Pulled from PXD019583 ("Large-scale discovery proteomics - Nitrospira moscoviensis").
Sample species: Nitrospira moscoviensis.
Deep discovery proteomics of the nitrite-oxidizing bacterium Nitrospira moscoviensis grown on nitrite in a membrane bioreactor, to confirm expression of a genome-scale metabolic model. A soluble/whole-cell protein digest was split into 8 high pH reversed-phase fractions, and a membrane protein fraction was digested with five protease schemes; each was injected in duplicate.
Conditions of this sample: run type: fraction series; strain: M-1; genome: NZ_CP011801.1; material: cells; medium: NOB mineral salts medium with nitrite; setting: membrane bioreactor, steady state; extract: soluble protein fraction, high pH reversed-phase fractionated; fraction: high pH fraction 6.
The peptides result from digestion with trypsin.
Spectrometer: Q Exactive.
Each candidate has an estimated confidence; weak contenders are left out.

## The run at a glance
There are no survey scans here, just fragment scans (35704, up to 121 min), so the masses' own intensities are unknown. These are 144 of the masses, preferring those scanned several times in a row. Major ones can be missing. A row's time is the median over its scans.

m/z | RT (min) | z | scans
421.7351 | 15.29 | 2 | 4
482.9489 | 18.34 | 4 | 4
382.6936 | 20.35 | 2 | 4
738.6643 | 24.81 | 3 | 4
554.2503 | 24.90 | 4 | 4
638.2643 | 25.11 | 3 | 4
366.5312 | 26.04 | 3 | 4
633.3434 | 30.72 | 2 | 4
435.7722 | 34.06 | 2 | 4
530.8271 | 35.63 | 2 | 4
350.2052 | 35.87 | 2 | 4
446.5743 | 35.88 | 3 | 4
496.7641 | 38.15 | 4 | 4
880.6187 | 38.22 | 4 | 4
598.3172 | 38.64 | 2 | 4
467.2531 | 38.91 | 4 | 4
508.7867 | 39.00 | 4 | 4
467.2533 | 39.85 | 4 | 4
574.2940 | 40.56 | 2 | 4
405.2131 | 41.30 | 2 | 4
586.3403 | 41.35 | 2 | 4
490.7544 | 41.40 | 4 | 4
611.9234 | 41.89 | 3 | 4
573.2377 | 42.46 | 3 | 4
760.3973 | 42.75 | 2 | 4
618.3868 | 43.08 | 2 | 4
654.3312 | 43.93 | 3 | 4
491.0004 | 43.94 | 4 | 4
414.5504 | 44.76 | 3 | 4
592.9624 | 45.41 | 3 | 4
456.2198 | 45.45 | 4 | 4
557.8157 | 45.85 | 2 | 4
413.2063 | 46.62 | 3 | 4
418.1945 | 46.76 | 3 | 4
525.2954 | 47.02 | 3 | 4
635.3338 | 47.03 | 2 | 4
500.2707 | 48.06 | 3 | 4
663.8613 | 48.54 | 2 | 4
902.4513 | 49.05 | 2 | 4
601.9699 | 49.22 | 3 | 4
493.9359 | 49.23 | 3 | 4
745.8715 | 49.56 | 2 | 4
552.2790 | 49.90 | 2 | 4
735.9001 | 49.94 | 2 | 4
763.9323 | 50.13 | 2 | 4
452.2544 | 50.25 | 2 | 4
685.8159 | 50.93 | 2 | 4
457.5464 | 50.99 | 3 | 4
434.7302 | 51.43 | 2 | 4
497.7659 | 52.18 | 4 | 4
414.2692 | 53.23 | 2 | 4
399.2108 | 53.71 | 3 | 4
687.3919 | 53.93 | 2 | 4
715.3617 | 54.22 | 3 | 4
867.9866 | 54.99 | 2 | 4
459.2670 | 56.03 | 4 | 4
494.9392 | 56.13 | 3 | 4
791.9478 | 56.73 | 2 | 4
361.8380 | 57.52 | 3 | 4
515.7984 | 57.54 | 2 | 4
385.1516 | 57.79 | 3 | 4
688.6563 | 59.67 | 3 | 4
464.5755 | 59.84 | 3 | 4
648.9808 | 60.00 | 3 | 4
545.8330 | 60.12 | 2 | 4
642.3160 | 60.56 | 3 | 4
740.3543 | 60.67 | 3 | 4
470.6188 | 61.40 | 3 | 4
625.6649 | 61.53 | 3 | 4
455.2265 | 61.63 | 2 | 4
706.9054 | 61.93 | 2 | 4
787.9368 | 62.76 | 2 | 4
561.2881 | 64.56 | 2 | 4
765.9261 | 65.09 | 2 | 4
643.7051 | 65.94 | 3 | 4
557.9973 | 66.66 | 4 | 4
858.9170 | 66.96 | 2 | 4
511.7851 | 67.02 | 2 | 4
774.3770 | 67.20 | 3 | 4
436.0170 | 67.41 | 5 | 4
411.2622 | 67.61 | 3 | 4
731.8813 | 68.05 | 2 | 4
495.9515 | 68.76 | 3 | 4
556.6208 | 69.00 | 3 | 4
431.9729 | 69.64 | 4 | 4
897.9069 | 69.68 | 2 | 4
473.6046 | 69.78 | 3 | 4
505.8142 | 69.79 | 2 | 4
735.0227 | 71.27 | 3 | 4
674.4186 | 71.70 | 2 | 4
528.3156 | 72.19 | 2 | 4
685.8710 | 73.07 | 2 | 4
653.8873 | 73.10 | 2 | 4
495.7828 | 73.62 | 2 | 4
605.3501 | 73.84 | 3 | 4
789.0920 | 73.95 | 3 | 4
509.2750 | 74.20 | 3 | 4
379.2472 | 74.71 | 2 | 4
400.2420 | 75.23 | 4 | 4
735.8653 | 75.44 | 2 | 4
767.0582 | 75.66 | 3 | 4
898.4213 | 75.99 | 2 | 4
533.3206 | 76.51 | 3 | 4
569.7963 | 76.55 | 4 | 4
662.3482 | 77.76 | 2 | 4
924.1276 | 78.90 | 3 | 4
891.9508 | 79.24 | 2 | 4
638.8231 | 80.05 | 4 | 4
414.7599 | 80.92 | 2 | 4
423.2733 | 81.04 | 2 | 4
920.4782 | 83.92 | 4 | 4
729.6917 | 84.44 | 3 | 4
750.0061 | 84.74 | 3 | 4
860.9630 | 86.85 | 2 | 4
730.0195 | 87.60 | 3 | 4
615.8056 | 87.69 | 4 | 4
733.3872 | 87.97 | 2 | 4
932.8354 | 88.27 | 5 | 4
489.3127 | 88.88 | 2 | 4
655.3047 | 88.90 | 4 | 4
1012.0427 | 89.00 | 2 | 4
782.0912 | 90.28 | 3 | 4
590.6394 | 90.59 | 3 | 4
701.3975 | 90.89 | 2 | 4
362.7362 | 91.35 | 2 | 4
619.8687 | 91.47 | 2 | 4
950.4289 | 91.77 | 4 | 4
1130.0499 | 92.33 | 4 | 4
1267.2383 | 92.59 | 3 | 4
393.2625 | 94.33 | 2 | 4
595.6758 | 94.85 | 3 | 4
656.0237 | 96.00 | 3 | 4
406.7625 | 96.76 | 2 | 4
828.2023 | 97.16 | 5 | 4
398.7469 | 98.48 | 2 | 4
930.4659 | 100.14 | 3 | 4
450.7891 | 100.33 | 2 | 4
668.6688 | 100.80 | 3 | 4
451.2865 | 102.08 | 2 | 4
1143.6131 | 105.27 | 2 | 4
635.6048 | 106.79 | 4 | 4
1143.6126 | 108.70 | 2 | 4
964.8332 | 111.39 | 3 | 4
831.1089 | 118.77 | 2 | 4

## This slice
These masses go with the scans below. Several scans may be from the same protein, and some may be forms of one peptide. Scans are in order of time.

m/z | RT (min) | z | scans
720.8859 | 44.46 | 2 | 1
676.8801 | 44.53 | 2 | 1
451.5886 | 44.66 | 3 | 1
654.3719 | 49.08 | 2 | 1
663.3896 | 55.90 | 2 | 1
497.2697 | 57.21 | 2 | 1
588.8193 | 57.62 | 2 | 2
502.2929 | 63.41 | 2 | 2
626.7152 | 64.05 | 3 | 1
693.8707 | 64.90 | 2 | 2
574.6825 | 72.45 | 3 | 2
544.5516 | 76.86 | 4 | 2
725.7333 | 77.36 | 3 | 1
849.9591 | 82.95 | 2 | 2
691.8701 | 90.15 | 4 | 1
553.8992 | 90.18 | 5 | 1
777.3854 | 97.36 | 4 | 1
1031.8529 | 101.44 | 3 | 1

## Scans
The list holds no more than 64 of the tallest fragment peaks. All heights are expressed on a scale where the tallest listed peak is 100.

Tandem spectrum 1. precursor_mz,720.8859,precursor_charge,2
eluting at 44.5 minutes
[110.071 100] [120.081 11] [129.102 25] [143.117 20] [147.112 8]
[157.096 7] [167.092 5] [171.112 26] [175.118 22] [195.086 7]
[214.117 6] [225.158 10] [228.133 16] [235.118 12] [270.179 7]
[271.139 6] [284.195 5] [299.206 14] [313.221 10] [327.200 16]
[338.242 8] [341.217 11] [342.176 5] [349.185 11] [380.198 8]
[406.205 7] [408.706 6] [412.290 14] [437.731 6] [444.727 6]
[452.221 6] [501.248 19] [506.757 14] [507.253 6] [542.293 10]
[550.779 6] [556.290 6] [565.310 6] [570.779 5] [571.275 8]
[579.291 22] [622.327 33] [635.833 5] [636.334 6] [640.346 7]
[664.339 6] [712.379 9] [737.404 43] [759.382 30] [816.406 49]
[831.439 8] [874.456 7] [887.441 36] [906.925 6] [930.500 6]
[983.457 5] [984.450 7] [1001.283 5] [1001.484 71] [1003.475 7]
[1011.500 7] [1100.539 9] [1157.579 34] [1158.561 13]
Interpretation: LGIGVNAGHGLNYR, probability 0.99
Matched peaks:
H immonium: 110.071
y9: 1001.484
y7: 816.406
y8: 887.441
y11: 1157.579
y5: 622.327
y6: 759.382
b2: 171.112
int. GV-CO: 129.102
y11 2+: 579.291
y1: 175.118
a2: 143.117
y9 2+: 501.248
int. GIGV: 327.200
int. LN: 228.133
b4: 341.217
a4: 313.221
precursor-NH3 2+: 712.379
y10: 1100.539
int. IGV: 270.179
int. GV: 157.096
int. GH: 195.086
y9-NH3: 984.450
y13 2+: 664.339
y10 2+: 550.779
y12 2+ 13C: 636.334
y4: 565.310
y3: 452.221
y7 2+: 408.706
int. VN: 214.117
int. GVN: 271.139
int. GH-CO: 167.092
y12 2+: 635.833
y11-NH3 2+: 570.779
b3: 284.195
int. GVNA: 342.176

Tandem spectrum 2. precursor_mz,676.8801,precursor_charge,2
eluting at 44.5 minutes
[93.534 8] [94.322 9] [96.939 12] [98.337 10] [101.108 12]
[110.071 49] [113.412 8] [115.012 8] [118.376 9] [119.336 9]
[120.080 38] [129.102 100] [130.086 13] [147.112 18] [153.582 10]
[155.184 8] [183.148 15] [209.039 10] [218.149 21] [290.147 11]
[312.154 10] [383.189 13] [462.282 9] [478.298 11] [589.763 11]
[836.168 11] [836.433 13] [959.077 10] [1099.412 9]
Interpretation: KFAAVTQEFIAK, probability 0.90
Matched peaks:
y1-H2O: 129.102
F immonium: 120.080
y2: 218.149
y1: 147.112
y1-NH3: 130.086
a1: 101.108
y4: 478.298

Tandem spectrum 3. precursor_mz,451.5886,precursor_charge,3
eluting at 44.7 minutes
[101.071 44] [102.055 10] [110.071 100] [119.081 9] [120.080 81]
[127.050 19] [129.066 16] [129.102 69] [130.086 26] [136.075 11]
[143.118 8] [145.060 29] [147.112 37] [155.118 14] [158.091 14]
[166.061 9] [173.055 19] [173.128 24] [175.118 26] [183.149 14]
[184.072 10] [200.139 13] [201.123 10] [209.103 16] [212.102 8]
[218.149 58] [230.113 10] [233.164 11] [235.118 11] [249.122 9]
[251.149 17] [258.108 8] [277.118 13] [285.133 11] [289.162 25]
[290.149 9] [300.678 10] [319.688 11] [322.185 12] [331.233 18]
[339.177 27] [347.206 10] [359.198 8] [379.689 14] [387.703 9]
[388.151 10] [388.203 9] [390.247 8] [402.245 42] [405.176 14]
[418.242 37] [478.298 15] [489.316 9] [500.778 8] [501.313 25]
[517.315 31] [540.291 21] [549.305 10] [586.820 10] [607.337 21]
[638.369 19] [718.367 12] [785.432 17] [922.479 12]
Same neutral mass as scan 2, at another charge and at about the same time. Shared peaks include scan 2's y1, y2 and y4.
Interpretation: KFAAVTQEFIAK, probability 0.99
Matched peaks:
F immonium: 120.080
y1-H2O: 129.102
y2: 218.149
Q immonium: 101.071
b4: 418.242
y1: 147.112
b5: 517.315
y1-NH3: 130.086
y5: 607.337
y3: 331.233
y4: 478.298
int. QEF: 405.176
y2-H2O: 200.139
y6-NH3: 718.367
y2-NH3: 201.123
b3: 347.206
E immonium: 102.055
b6-H2O 2+: 300.678
a5: 489.316
int. FAA: 290.149
a4: 390.247
y6-H2O 2+: 359.198
Likely co-fragmented peptide: DGGQTVAHLHFHVLGGR/4 at m/z 450.98, with b2 173.055, y1 175.118, y3 289.162, y4 402.245, y5 501.313, y6 638.369, y7 785.432

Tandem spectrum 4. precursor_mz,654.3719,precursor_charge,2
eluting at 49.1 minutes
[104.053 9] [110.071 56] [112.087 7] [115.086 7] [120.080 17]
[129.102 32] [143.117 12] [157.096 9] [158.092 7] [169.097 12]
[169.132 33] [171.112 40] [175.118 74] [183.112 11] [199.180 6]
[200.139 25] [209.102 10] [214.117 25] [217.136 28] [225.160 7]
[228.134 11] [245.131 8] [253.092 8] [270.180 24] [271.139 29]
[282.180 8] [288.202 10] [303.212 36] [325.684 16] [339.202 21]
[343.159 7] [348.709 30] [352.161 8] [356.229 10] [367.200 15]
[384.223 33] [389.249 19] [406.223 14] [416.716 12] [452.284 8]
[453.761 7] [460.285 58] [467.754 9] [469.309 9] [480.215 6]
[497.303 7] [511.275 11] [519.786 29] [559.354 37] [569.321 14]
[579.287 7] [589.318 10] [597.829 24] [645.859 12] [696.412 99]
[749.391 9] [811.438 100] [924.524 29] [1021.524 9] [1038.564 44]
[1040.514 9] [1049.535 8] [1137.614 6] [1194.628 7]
Interpretation: LGVNIDHVATLR, probability 0.99
Matched peaks:
y7: 811.438
y6: 696.412
y1: 175.118
y4: 460.285
H immonium: 110.071
y9: 1038.564
b2: 171.112
y5: 559.354
b4: 384.223
int. GV-CO: 129.102
y6 2+: 348.709
int. GVN: 271.139
y8: 924.524
y9 2+: 519.786
int. VN: 214.117
int. NI-CO: 200.139
b3: 270.180
y11 2+: 597.829
y3: 389.249
b4-NH3: 367.200
y7 2+: 406.223
y10 2+: 569.321
precursor-NH3 2+: 645.859
a2: 143.117
int. NI: 228.134
y9-NH3 2+: 511.275
y11-NH3 2+: 589.318
a4: 356.229
y2: 288.202
a5: 469.309
int. GV: 157.096
b7: 749.391
int. DH: 253.092
int. DHV: 352.161
y1-NH3: 158.092
R-NH3 immonium: 112.087
y8-H2O 2+: 453.761
int. NID: 343.159
b5: 497.303
int. NIDH: 480.215

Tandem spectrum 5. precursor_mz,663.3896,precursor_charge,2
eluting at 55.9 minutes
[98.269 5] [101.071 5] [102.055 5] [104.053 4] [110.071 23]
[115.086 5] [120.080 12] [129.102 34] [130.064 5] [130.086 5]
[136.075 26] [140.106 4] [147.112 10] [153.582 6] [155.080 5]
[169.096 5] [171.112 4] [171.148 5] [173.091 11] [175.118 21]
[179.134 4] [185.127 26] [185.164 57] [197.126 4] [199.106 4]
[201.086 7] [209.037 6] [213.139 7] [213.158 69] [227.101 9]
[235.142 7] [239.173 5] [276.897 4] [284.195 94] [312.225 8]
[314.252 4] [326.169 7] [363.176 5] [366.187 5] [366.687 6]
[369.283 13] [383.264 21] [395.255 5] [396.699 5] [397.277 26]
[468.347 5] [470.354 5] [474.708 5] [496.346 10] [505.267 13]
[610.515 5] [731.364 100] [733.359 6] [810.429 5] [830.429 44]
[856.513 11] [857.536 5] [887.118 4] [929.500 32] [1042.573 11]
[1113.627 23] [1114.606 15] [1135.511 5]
Interpretation: LVALVVPEASATR, probability 0.99
Matched peaks:
y7: 731.364
b3: 284.195
b2: 213.158
a2: 185.164
y8: 830.429
y9: 929.500
int. AL: 185.127
b4: 397.277
y11: 1113.627
int. VALV: 383.264
y1: 175.118
y5: 505.267
a4: 369.283
int. AT: 173.091
y10: 1042.573
b5: 496.346
int. PE: 227.101
int. LVV: 312.225
int. EA: 201.086
int. VPE: 326.169
y7 2+: 366.187
int. AT-H2O: 155.080
E immonium: 102.055
int. VP: 197.126
int. VA: 171.112
int. PE-CO: 199.106

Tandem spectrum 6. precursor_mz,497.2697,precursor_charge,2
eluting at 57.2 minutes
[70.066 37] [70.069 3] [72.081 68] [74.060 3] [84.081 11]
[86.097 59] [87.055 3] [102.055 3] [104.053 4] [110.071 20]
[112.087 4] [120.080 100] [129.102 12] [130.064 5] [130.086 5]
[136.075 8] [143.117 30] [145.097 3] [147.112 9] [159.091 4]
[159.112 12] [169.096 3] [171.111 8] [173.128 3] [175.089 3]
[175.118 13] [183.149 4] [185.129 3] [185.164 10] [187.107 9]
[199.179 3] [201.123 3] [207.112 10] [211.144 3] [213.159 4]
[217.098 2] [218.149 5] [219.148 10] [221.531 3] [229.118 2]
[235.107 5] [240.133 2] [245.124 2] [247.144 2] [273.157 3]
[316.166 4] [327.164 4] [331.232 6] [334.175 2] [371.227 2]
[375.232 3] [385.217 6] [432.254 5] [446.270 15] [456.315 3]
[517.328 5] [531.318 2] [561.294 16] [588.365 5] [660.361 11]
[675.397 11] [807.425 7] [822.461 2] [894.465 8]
Interpretation: VSFVDALSR, probability 0.99
Matched peaks:
F immonium: 120.080
V immonium: 72.081
L/I immonium: 86.097
y5: 561.294
y4: 446.270
y1: 175.118
a2: 159.112
y6: 660.361
int. FV-CO: 219.148
int. SF-CO: 207.112
b2: 187.107
y8: 894.465
y7: 807.425
int. SF: 235.107
b3-H2O: 316.166
R-NH3 immonium: 112.087
int. LS: 201.123
y3: 375.232
b2-H2O: 169.096
int. LS-CO: 173.128
y2-NH3: 245.124
b3: 334.175
int. FV: 247.144
int. SF-H2O: 217.098

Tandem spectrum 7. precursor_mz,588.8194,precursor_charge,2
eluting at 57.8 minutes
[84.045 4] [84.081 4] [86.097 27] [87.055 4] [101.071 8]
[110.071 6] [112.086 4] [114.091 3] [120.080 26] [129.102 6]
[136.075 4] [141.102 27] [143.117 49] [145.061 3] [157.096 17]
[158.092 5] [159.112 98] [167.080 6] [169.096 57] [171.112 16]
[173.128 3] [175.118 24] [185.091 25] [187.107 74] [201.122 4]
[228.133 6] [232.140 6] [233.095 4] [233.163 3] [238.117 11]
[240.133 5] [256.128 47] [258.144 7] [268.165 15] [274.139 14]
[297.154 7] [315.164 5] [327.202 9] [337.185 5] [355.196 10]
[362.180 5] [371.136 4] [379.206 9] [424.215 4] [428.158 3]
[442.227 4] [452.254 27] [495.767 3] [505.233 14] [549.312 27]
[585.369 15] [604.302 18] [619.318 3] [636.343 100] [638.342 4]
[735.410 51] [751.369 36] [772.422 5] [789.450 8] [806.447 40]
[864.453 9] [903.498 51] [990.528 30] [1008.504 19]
Interpretation: SVSPAVSGLFGR, probability 0.99
Matched peaks:
y6: 636.343
a2: 159.112
b2: 187.107
b2-H2O: 169.096
y9: 903.498
y7: 735.410
b3-H2O: 256.128
y8: 806.447
y10: 990.528
y9 2+: 452.254
L/I immonium: 86.097
y5: 549.312
F immonium: 120.080
int. SP: 185.091
y1: 175.118
int. SP-CO: 157.096
int. PAV: 268.165
b3: 274.139
int. VSPA: 355.196
y3: 379.206
int. AVS: 258.144
int. SP-H2O: 167.080
y2: 232.140
int. AVS-H2O: 240.133
y3-NH3: 362.180
y1-NH3: 158.092
b5: 442.227
b5-H2O: 424.215
R-NH3 immonium: 112.086
y10 2+: 495.767
y6-NH3: 619.318
int. SG: 145.061
Likely co-fragmented peptide: GIGSLFVTNDR/2 at m/z 589.81, with b2 171.112, b3 228.133, b4 315.164, y4 505.233, y5 604.302, y6 751.369, y7 864.453, y9 1008.504

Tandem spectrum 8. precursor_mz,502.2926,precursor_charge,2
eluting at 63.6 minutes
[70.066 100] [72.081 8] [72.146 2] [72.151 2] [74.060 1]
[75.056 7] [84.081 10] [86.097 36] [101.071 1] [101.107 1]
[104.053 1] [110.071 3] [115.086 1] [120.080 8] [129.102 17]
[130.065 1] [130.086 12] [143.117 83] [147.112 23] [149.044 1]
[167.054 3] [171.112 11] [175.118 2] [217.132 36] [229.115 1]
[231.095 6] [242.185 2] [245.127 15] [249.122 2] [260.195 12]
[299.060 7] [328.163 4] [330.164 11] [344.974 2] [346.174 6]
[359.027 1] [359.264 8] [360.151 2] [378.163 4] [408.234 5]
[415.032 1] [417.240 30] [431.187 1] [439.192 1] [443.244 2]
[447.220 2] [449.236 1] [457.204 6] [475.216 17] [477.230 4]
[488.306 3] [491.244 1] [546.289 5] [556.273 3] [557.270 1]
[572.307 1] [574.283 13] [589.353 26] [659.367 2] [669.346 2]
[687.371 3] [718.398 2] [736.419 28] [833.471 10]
Interpretation: GIPFTEVLK, probability 0.99
Matched peaks:
P immonium: 70.066
a2: 143.117
L/I immonium: 86.097
int. PF-CO: 217.132
y7 2+: 417.240
y6: 736.419
y5: 589.353
y1: 147.112
y1-H2O: 129.102
int. PFTE: 475.216
int. PF: 245.127
int. PFTEV: 574.283
y1-NH3: 130.086
y2: 260.195
b2: 171.112
int. TEV: 330.164
K-NH3 immonium: 84.081
y7: 833.471
y3: 359.264
F immonium: 120.080
V immonium: 72.081
int. PFT: 346.174
int. TE: 231.095
y7-H2O 2+: 408.234
int. FTE: 378.163
int. PFT-H2O: 328.163
int. FTEV: 477.230
int. PFTEVL: 687.371
y4: 488.306
int. FTE-H2O: 360.151
y2-H2O: 242.185
int. FT: 249.122
int. EV: 229.115
K immonium: 101.107
T immonium: 74.060

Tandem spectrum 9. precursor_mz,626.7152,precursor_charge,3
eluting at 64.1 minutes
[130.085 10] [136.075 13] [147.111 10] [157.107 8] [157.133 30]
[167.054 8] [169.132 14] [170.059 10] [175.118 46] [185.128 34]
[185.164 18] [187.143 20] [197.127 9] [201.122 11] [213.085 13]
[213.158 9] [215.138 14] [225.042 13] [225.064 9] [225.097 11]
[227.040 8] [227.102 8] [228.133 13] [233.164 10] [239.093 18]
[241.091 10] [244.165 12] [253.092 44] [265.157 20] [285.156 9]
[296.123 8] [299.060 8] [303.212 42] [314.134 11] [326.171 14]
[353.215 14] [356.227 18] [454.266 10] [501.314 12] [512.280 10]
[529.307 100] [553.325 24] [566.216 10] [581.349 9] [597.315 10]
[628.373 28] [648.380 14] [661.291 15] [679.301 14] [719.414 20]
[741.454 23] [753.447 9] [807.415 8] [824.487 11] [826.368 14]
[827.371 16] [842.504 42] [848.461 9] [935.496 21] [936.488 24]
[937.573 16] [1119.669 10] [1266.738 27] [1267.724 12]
Interpretation: LALSVKPDLVTLVPEKR, probability 0.99
Matched peaks:
y4: 529.307
y1: 175.118
y2: 303.212
y7: 842.504
b2: 185.128
a2: 157.133
y5: 628.373
y11: 1266.738
y6: 741.454
y4 2+: 265.157
int. TL-CO: 187.143
int. LV-CO: 185.164
b9: 937.573
int. TL: 215.138
int. VP-CO: 169.132
int. PDL: 326.171
int. PD: 213.085
int. LS: 201.122
b8: 824.487
int. KPDL: 454.266
b11-H2O: 1119.669
y4-NH3: 512.280
int. VP: 197.127
int. LV: 213.158
y1-H2O: 157.107
int. PE: 227.102
Likely co-fragmented peptide: DHPDTIFLSEAFTRPK/3 at m/z 625.32, with y1 147.111, y2 244.165, b2 253.092, y4 501.314, b5 566.216, y5 648.380, b6 679.301, y6 719.414, b7 826.368, y7 848.461, y8 935.496

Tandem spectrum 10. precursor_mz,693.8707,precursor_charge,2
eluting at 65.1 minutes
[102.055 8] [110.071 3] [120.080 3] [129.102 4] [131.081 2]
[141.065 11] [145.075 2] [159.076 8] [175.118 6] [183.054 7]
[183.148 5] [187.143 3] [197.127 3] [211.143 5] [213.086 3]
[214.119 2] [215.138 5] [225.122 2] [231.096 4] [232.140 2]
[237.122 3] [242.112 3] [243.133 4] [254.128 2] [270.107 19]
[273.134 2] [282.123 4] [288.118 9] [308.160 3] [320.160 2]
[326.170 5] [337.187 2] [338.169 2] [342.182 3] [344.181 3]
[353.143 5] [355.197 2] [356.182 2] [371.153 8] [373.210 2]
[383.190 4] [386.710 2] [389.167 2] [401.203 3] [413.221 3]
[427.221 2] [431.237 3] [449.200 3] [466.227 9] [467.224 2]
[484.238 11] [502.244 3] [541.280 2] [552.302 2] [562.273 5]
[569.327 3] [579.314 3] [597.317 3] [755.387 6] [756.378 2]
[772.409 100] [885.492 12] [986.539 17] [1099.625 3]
Interpretation: GTELTIPIMAQGR, probability 0.99
Matched peaks:
y7: 772.409
b3-H2O: 270.107
y9: 986.539
y8: 885.492
b2-H2O: 141.065
b5-H2O: 484.238
b3: 288.118
b2: 159.076
E immonium: 102.055
y1: 175.118
y7-NH3: 755.387
int. IP: 211.143
int. TEL-H2O: 326.170
int. LT: 215.138
y5: 562.273
int. IP-CO: 183.148
int. EL: 243.133
int. TE: 231.096
b4-H2O: 383.190
int. PIM: 342.182
b6-H2O: 597.317
y4-H2O: 413.221
int. TEL: 344.181
b4: 401.203
int. LT-H2O: 197.127
int. TE-H2O: 213.086
int. LT-CO: 187.143
y4: 431.237
y10: 1099.625
b5: 502.244
y2: 232.140
a2: 131.081
int. EL-H2O: 225.122
int. PIMAQ: 541.280
y7 2+: 386.710
a4: 373.210

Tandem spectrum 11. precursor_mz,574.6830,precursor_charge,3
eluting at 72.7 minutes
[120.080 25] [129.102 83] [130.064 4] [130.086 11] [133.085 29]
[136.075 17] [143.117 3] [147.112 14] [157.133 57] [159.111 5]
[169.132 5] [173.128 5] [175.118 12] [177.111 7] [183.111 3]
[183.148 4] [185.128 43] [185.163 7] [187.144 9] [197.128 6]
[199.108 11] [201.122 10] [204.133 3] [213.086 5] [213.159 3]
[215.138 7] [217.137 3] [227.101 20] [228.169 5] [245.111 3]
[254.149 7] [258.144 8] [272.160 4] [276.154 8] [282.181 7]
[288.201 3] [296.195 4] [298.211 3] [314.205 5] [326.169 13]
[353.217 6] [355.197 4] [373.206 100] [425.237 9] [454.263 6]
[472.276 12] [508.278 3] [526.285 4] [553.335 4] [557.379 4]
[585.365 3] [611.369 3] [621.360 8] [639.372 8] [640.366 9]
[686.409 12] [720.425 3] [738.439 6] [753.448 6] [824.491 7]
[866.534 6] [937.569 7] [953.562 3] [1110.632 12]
Against scan 9, the neutral mass is about 156.10 Da lighter. Recurring here: scan 9's b2, b8 and b9. Shifted by that mass: that scan's y2 to 147.112 (y1 here), y4 to 373.206 (y3 here), y5 to 472.276 (y4 here), y6 to 585.365 (y5 here), y7 to 686.409 (y6 here).
Interpretation: LALSVKPDLVTLVPEK, probability 0.99
Matched peaks:
y3: 373.206
y1-H2O: 129.102
a2: 157.133
b2: 185.128
int. PE: 227.101
y1: 147.112
int. PDL: 326.169
y4: 472.276
y6: 686.409
y10: 1110.632
int. PE-CO: 199.108
y1-NH3: 130.086
int. LS: 201.122
int. PDLV: 425.237
int. TL-CO: 187.144
y2: 276.154
int. PDLVTL: 639.372
y2-H2O: 258.144
b9: 937.569
int. TL: 215.138
int. ALS-H2O: 254.149
int. LV-CO: 185.163
b8: 824.491
y4-H2O: 454.263
int. VP: 197.128
int. VK: 228.169
int. LS-CO: 173.128
int. VP-CO: 169.132
int. PD: 213.086
int. LVT: 314.205
y3-H2O: 355.197
int. PDLVT: 526.285
int. LVT-H2O: 296.195
int. ALS: 272.160
int. LV: 213.159
y5: 585.365
int. LS-H2O: 183.111
b3: 298.211

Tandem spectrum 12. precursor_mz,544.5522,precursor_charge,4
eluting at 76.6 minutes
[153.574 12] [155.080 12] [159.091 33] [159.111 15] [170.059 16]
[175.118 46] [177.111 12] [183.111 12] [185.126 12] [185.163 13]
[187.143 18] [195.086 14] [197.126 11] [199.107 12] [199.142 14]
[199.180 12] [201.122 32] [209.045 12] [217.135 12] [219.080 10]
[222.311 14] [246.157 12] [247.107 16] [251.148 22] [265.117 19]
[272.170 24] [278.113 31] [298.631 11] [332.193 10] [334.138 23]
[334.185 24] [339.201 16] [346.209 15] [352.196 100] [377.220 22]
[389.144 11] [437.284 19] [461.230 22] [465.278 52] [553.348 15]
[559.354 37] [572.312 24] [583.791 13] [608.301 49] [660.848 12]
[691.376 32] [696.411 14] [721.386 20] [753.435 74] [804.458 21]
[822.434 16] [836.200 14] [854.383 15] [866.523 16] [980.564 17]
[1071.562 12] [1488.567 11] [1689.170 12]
Interpretation: LTHIPEIVEYNIGHSIIAR, probability 0.99
Matched peaks:
b3: 352.196
y7: 753.435
b4: 465.278
y1: 175.118
y5: 559.354
b6: 691.376
int. SI: 201.122
int. YN: 278.113
y10 2+: 572.312
b3-H2O: 334.185
y7 2+: 377.220
int. HI: 251.148
b7: 804.458
a4: 437.284
a2: 187.143
y9: 980.564
y8: 866.523
y6: 696.411
int. GH: 195.086
int. IA: 185.126
y2: 246.157
int. SI-H2O: 183.111
b2-H2O: 197.126

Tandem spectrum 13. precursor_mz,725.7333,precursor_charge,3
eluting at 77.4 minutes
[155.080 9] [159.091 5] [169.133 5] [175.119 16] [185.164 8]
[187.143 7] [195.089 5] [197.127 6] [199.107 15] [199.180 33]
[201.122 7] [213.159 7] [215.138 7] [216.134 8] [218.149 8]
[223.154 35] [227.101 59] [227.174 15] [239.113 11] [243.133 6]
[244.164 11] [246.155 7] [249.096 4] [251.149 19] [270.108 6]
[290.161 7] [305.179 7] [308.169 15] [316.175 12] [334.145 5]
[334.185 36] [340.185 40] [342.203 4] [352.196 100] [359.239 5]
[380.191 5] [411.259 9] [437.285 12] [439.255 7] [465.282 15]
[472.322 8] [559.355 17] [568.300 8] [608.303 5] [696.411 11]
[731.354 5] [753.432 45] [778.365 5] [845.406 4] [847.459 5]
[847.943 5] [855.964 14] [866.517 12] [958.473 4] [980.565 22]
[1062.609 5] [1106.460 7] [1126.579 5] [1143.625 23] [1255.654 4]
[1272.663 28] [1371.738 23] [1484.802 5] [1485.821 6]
The same neutral mass as scan 12, in a different charge state. The peaks in common include scan 12's b4, y1, y2, y5, y6, y7, y8 and y9.
Interpretation: LTHIPEIVEYNIGHSIIAR, probability 0.99
Matched peaks:
b3: 352.196
int. PE: 227.101
y7: 753.432
int. IPE: 340.185
b3-H2O: 334.185
int. HI-CO: 223.154
int. II-CO: 199.180
y11: 1272.663
y10: 1143.625
y12: 1371.738
y9: 980.565
int. HI: 251.149
y5: 559.355
y1: 175.119
int. II: 227.174
int. PE-CO: 199.107
b4: 465.282
int. IGH: 308.169
y15 2+: 855.964
y8: 866.517
a4: 437.285
int. TH: 239.113
y6: 696.411
int. IV-CO: 185.164
int. PEIVE: 568.300
y4: 472.322
a2: 187.143
int. PEIV: 439.255
int. IV: 213.159
b2: 215.138
y2: 246.155
int. SI: 201.122
b2-H2O: 197.127
int. EI: 243.133
y3: 359.239
int. GH: 195.089
int. PEIVEY: 731.354
y13: 1484.802
y11-NH3: 1255.654
int. EIV: 342.203

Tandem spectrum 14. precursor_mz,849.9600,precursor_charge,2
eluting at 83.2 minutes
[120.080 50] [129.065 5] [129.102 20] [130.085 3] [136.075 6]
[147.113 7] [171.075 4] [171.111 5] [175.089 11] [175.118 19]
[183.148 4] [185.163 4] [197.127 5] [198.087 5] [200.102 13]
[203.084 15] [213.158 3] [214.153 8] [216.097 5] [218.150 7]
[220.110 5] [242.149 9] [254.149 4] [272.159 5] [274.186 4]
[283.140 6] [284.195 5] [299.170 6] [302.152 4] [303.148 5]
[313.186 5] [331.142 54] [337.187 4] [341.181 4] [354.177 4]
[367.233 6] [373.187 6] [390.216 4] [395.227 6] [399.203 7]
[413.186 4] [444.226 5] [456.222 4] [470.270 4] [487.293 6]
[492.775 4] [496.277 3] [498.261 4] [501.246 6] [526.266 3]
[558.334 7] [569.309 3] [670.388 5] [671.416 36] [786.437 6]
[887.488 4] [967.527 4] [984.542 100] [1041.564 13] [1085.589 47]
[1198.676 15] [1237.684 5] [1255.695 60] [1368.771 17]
Interpretation: MAQLGLTPTDIANVVR, probability 0.99
Matched peaks:
y9: 984.542
y12: 1255.695
b3: 331.142
y10: 1085.589
y6: 671.416
y1: 175.118
y13: 1368.771
b2: 203.084
y11: 1198.676
int. AQ: 200.102
a2: 175.089
int. QL: 242.149
int. QL-CO: 214.153
y5: 558.334
int. QLG: 299.170
y4: 487.293
b5: 501.246
y7: 786.437
int. LGL: 284.195
b4: 444.226
int. AQL: 313.186
y12-H2O: 1237.684
a3: 303.148
int. LG: 171.111
int. GLT: 272.159
y2: 274.186
y8: 887.488
y4-NH3: 470.270
int. GLT-H2O: 254.149
y9 2+: 492.775

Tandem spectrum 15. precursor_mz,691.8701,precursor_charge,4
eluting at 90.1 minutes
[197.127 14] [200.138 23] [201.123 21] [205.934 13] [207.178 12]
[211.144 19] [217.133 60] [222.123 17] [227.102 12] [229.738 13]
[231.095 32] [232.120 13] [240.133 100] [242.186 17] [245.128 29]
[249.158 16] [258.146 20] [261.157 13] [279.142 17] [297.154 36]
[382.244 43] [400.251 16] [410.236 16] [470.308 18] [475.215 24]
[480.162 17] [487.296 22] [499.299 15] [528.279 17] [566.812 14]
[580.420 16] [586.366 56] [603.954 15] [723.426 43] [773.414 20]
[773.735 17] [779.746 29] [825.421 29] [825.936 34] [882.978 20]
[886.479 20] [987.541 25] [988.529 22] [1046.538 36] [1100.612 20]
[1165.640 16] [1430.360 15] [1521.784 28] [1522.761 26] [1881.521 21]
Interpretation: EKGIPFTEVLKEYELTYHVQLAR as its M+1 isotope, probability 0.99
Matched peaks:
b2-H2O: 240.133
y5: 586.366
y6: 723.426
y17 2+: 1046.538
b3-H2O: 297.154
y13 2+: 825.421
y12: 1521.784
y8: 987.541
int. PFTE: 475.215
y4: 487.296
y9: 1100.612
b2: 258.146
y7: 886.479
b7: 773.414
b4-H2O: 410.236

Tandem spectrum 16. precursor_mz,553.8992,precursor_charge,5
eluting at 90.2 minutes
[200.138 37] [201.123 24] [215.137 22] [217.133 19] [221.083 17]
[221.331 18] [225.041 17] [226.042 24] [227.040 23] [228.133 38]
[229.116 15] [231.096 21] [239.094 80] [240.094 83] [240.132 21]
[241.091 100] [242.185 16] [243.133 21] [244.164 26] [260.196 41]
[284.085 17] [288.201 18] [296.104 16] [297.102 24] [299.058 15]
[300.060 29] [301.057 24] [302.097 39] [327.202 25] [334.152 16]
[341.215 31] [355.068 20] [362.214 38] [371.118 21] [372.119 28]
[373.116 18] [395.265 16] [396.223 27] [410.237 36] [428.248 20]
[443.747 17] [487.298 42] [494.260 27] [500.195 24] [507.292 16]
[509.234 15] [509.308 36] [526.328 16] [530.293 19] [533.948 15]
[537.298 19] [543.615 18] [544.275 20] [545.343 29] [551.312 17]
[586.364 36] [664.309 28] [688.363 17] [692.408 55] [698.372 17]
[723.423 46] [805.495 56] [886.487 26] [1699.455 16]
Interpretation: EKGIPFTEVLKEYELTYHVQLAR as its M+2 isotope, probability 0.60
Matched peaks:
y6: 723.423
y4: 487.298
y6 2+: 362.214
b4-H2O: 410.237
y5: 586.364
y7: 886.487
b2-H2O: 240.132
b4: 428.248
y7 2+: 443.747
b5-H2O: 507.292

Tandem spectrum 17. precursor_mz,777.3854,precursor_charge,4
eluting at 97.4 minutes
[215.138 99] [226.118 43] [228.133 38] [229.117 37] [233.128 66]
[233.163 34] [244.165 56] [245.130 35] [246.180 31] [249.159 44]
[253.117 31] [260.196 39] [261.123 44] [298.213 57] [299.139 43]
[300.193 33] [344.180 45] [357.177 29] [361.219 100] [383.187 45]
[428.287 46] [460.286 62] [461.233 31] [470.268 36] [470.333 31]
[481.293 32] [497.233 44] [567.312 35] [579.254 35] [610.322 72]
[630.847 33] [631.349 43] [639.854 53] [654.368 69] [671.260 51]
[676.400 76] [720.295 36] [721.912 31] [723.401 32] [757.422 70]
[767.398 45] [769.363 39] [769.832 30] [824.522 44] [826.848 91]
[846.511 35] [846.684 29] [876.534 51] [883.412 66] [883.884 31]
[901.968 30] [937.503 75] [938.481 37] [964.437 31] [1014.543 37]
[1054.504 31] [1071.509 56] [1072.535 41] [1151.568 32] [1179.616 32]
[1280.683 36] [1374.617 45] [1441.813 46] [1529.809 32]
Interpretation: TIEVQLPGIDNLLYYDSTSTNDGHVSVR, probability 0.90
Matched peaks:
y3: 361.219
b2: 215.138
y6: 654.368
y4: 460.286
y10: 1071.509
b3: 344.180
y13: 1374.617

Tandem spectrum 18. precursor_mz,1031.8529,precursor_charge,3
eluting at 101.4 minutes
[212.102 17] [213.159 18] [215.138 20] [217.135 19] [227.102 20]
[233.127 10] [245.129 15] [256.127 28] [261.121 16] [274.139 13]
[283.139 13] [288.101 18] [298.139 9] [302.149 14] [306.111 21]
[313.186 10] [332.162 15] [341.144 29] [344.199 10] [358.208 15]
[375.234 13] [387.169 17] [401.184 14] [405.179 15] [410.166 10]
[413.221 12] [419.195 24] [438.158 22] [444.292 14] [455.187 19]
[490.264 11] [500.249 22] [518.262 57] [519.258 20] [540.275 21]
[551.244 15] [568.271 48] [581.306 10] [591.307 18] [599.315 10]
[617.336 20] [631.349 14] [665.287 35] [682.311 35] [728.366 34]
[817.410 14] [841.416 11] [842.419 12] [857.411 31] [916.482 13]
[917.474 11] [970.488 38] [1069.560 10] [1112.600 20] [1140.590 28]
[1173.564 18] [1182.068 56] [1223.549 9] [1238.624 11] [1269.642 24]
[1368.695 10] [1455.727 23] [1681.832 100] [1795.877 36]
Interpretation: VSSMIVLPGGENINPESVEAVLEHSESIR as its M+1 isotope, probability 0.99
Matched peaks:
y15: 1681.832
b5: 518.262
y22 2+: 1182.068
int. PGGENI: 568.271
y8: 970.488
y16: 1795.877
y6: 728.366
y7: 857.411
int. NPE: 341.144
b3-H2O: 256.127
y10: 1140.590
y11: 1269.642
int. SSMI: 419.195
y13: 1455.727
b5-H2O: 500.249
int. SSM: 306.111
b6: 617.336
int. PE: 227.102
int. MI-CO: 217.135
int. PGGEN: 455.187
int. SSM-H2O: 288.101
y5: 591.307
int. IV: 213.159
y22-NH3 2+: 1173.564
b4-H2O: 387.169
int. NP: 212.102
int. MI: 245.129
int. SMI: 332.162
y3-NH3: 358.208
b4: 405.179
b3: 274.139
y3: 375.234
y23 2+: 1238.624
a5: 490.264
y15 2+: 841.416
y12: 1368.695
y9: 1069.560
b6-H2O: 599.315
int. MIV: 344.199

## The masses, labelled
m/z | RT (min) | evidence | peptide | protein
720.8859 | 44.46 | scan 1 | LGIGVNAGHGLNYR | pdxJ
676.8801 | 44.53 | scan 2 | KFAAVTQEFIAK | Multidrug efflux system protein (A0A0K2G6J6)
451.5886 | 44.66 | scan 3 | KFAAVTQEFIAK | Multidrug efflux system protein (A0A0K2G6J6)
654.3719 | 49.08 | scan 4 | LGVNIDHVATLR | pdxJ
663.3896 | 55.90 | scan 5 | LVALVVPEASATR | AMP-dependent synthetase and ligase (A0A0K2GDX8)
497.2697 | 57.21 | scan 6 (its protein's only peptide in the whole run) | VSFVDALSR | Hmgcll (rests on one peptide)
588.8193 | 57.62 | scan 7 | SVSPAVSGLFGR | Multidrug efflux system protein (A0A0K2G6J6)
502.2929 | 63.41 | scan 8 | GIPFTEVLK | Uncharacterized protein (A0A0K2GC16)
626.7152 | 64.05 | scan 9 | LALSVKPDLVTLVPEKR | pdxJ
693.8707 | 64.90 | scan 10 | GTELTIPIMAQGR | Multidrug efflux system protein (A0A0K2G6J6)
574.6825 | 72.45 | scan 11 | LALSVKPDLVTLVPEK | pdxJ
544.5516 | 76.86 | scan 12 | LTHIPEIVEYNIGHSIIAR | pdxJ
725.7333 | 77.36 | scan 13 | LTHIPEIVEYNIGHSIIAR | pdxJ
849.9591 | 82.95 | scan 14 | MAQLGLTPTDIANVVR | Multidrug efflux system protein (A0A0K2G6J6)
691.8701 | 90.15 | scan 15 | EKGIPFTEVLKEYELTYHVQLAR as its M+1 isotope | Uncharacterized protein (A0A0K2GC16)
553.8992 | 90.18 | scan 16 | EKGIPFTEVLKEYELTYHVQLAR as its M+2 isotope (uncertain) | Uncharacterized protein (A0A0K2GC16), if the peptide is right
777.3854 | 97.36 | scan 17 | TIEVQLPGIDNLLYYDSTSTNDGHVSVR | Multidrug efflux system protein (A0A0K2G6J6)
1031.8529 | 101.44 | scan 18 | VSSMIVLPGGENINPESVEAVLEHSESIR as its M+1 isotope | AMP-dependent synthetase and ligase (A0A0K2GDX8)

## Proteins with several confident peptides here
- Scans 1, 4, 9, 11, 12 and 13: 5 peptides of Pyridoxine 5'-phosphate synthase (pdxJ, A0A0K2GIY9). These scans cover residues 4-15, 80-96, 183-196 and 201-219 of its 237 residues.
- Scans 2, 3, 7, 10, 14 and 17: 5 peptides of Multidrug efflux system protein (NITMOv2_0025, A0A0K2G6J6). These scans cover residues 65-92, 195-210, 229-241, 691-702 and 789-800 of its 1084 residues.
- Scans 5 and 18: 2 peptides of AMP-dependent synthetase and ligase (NITMOv2_2743, A0A0K2GDX8). These scans cover residues 440-468 and 479-491 of its 900 residues.
- Scans 8 and 15: 2 peptides of Uncharacterized protein (NITMOv2_1737, A0A0K2GC16). These scans cover residues 52-74 of its 74 residues. Scan 16 may belong here too.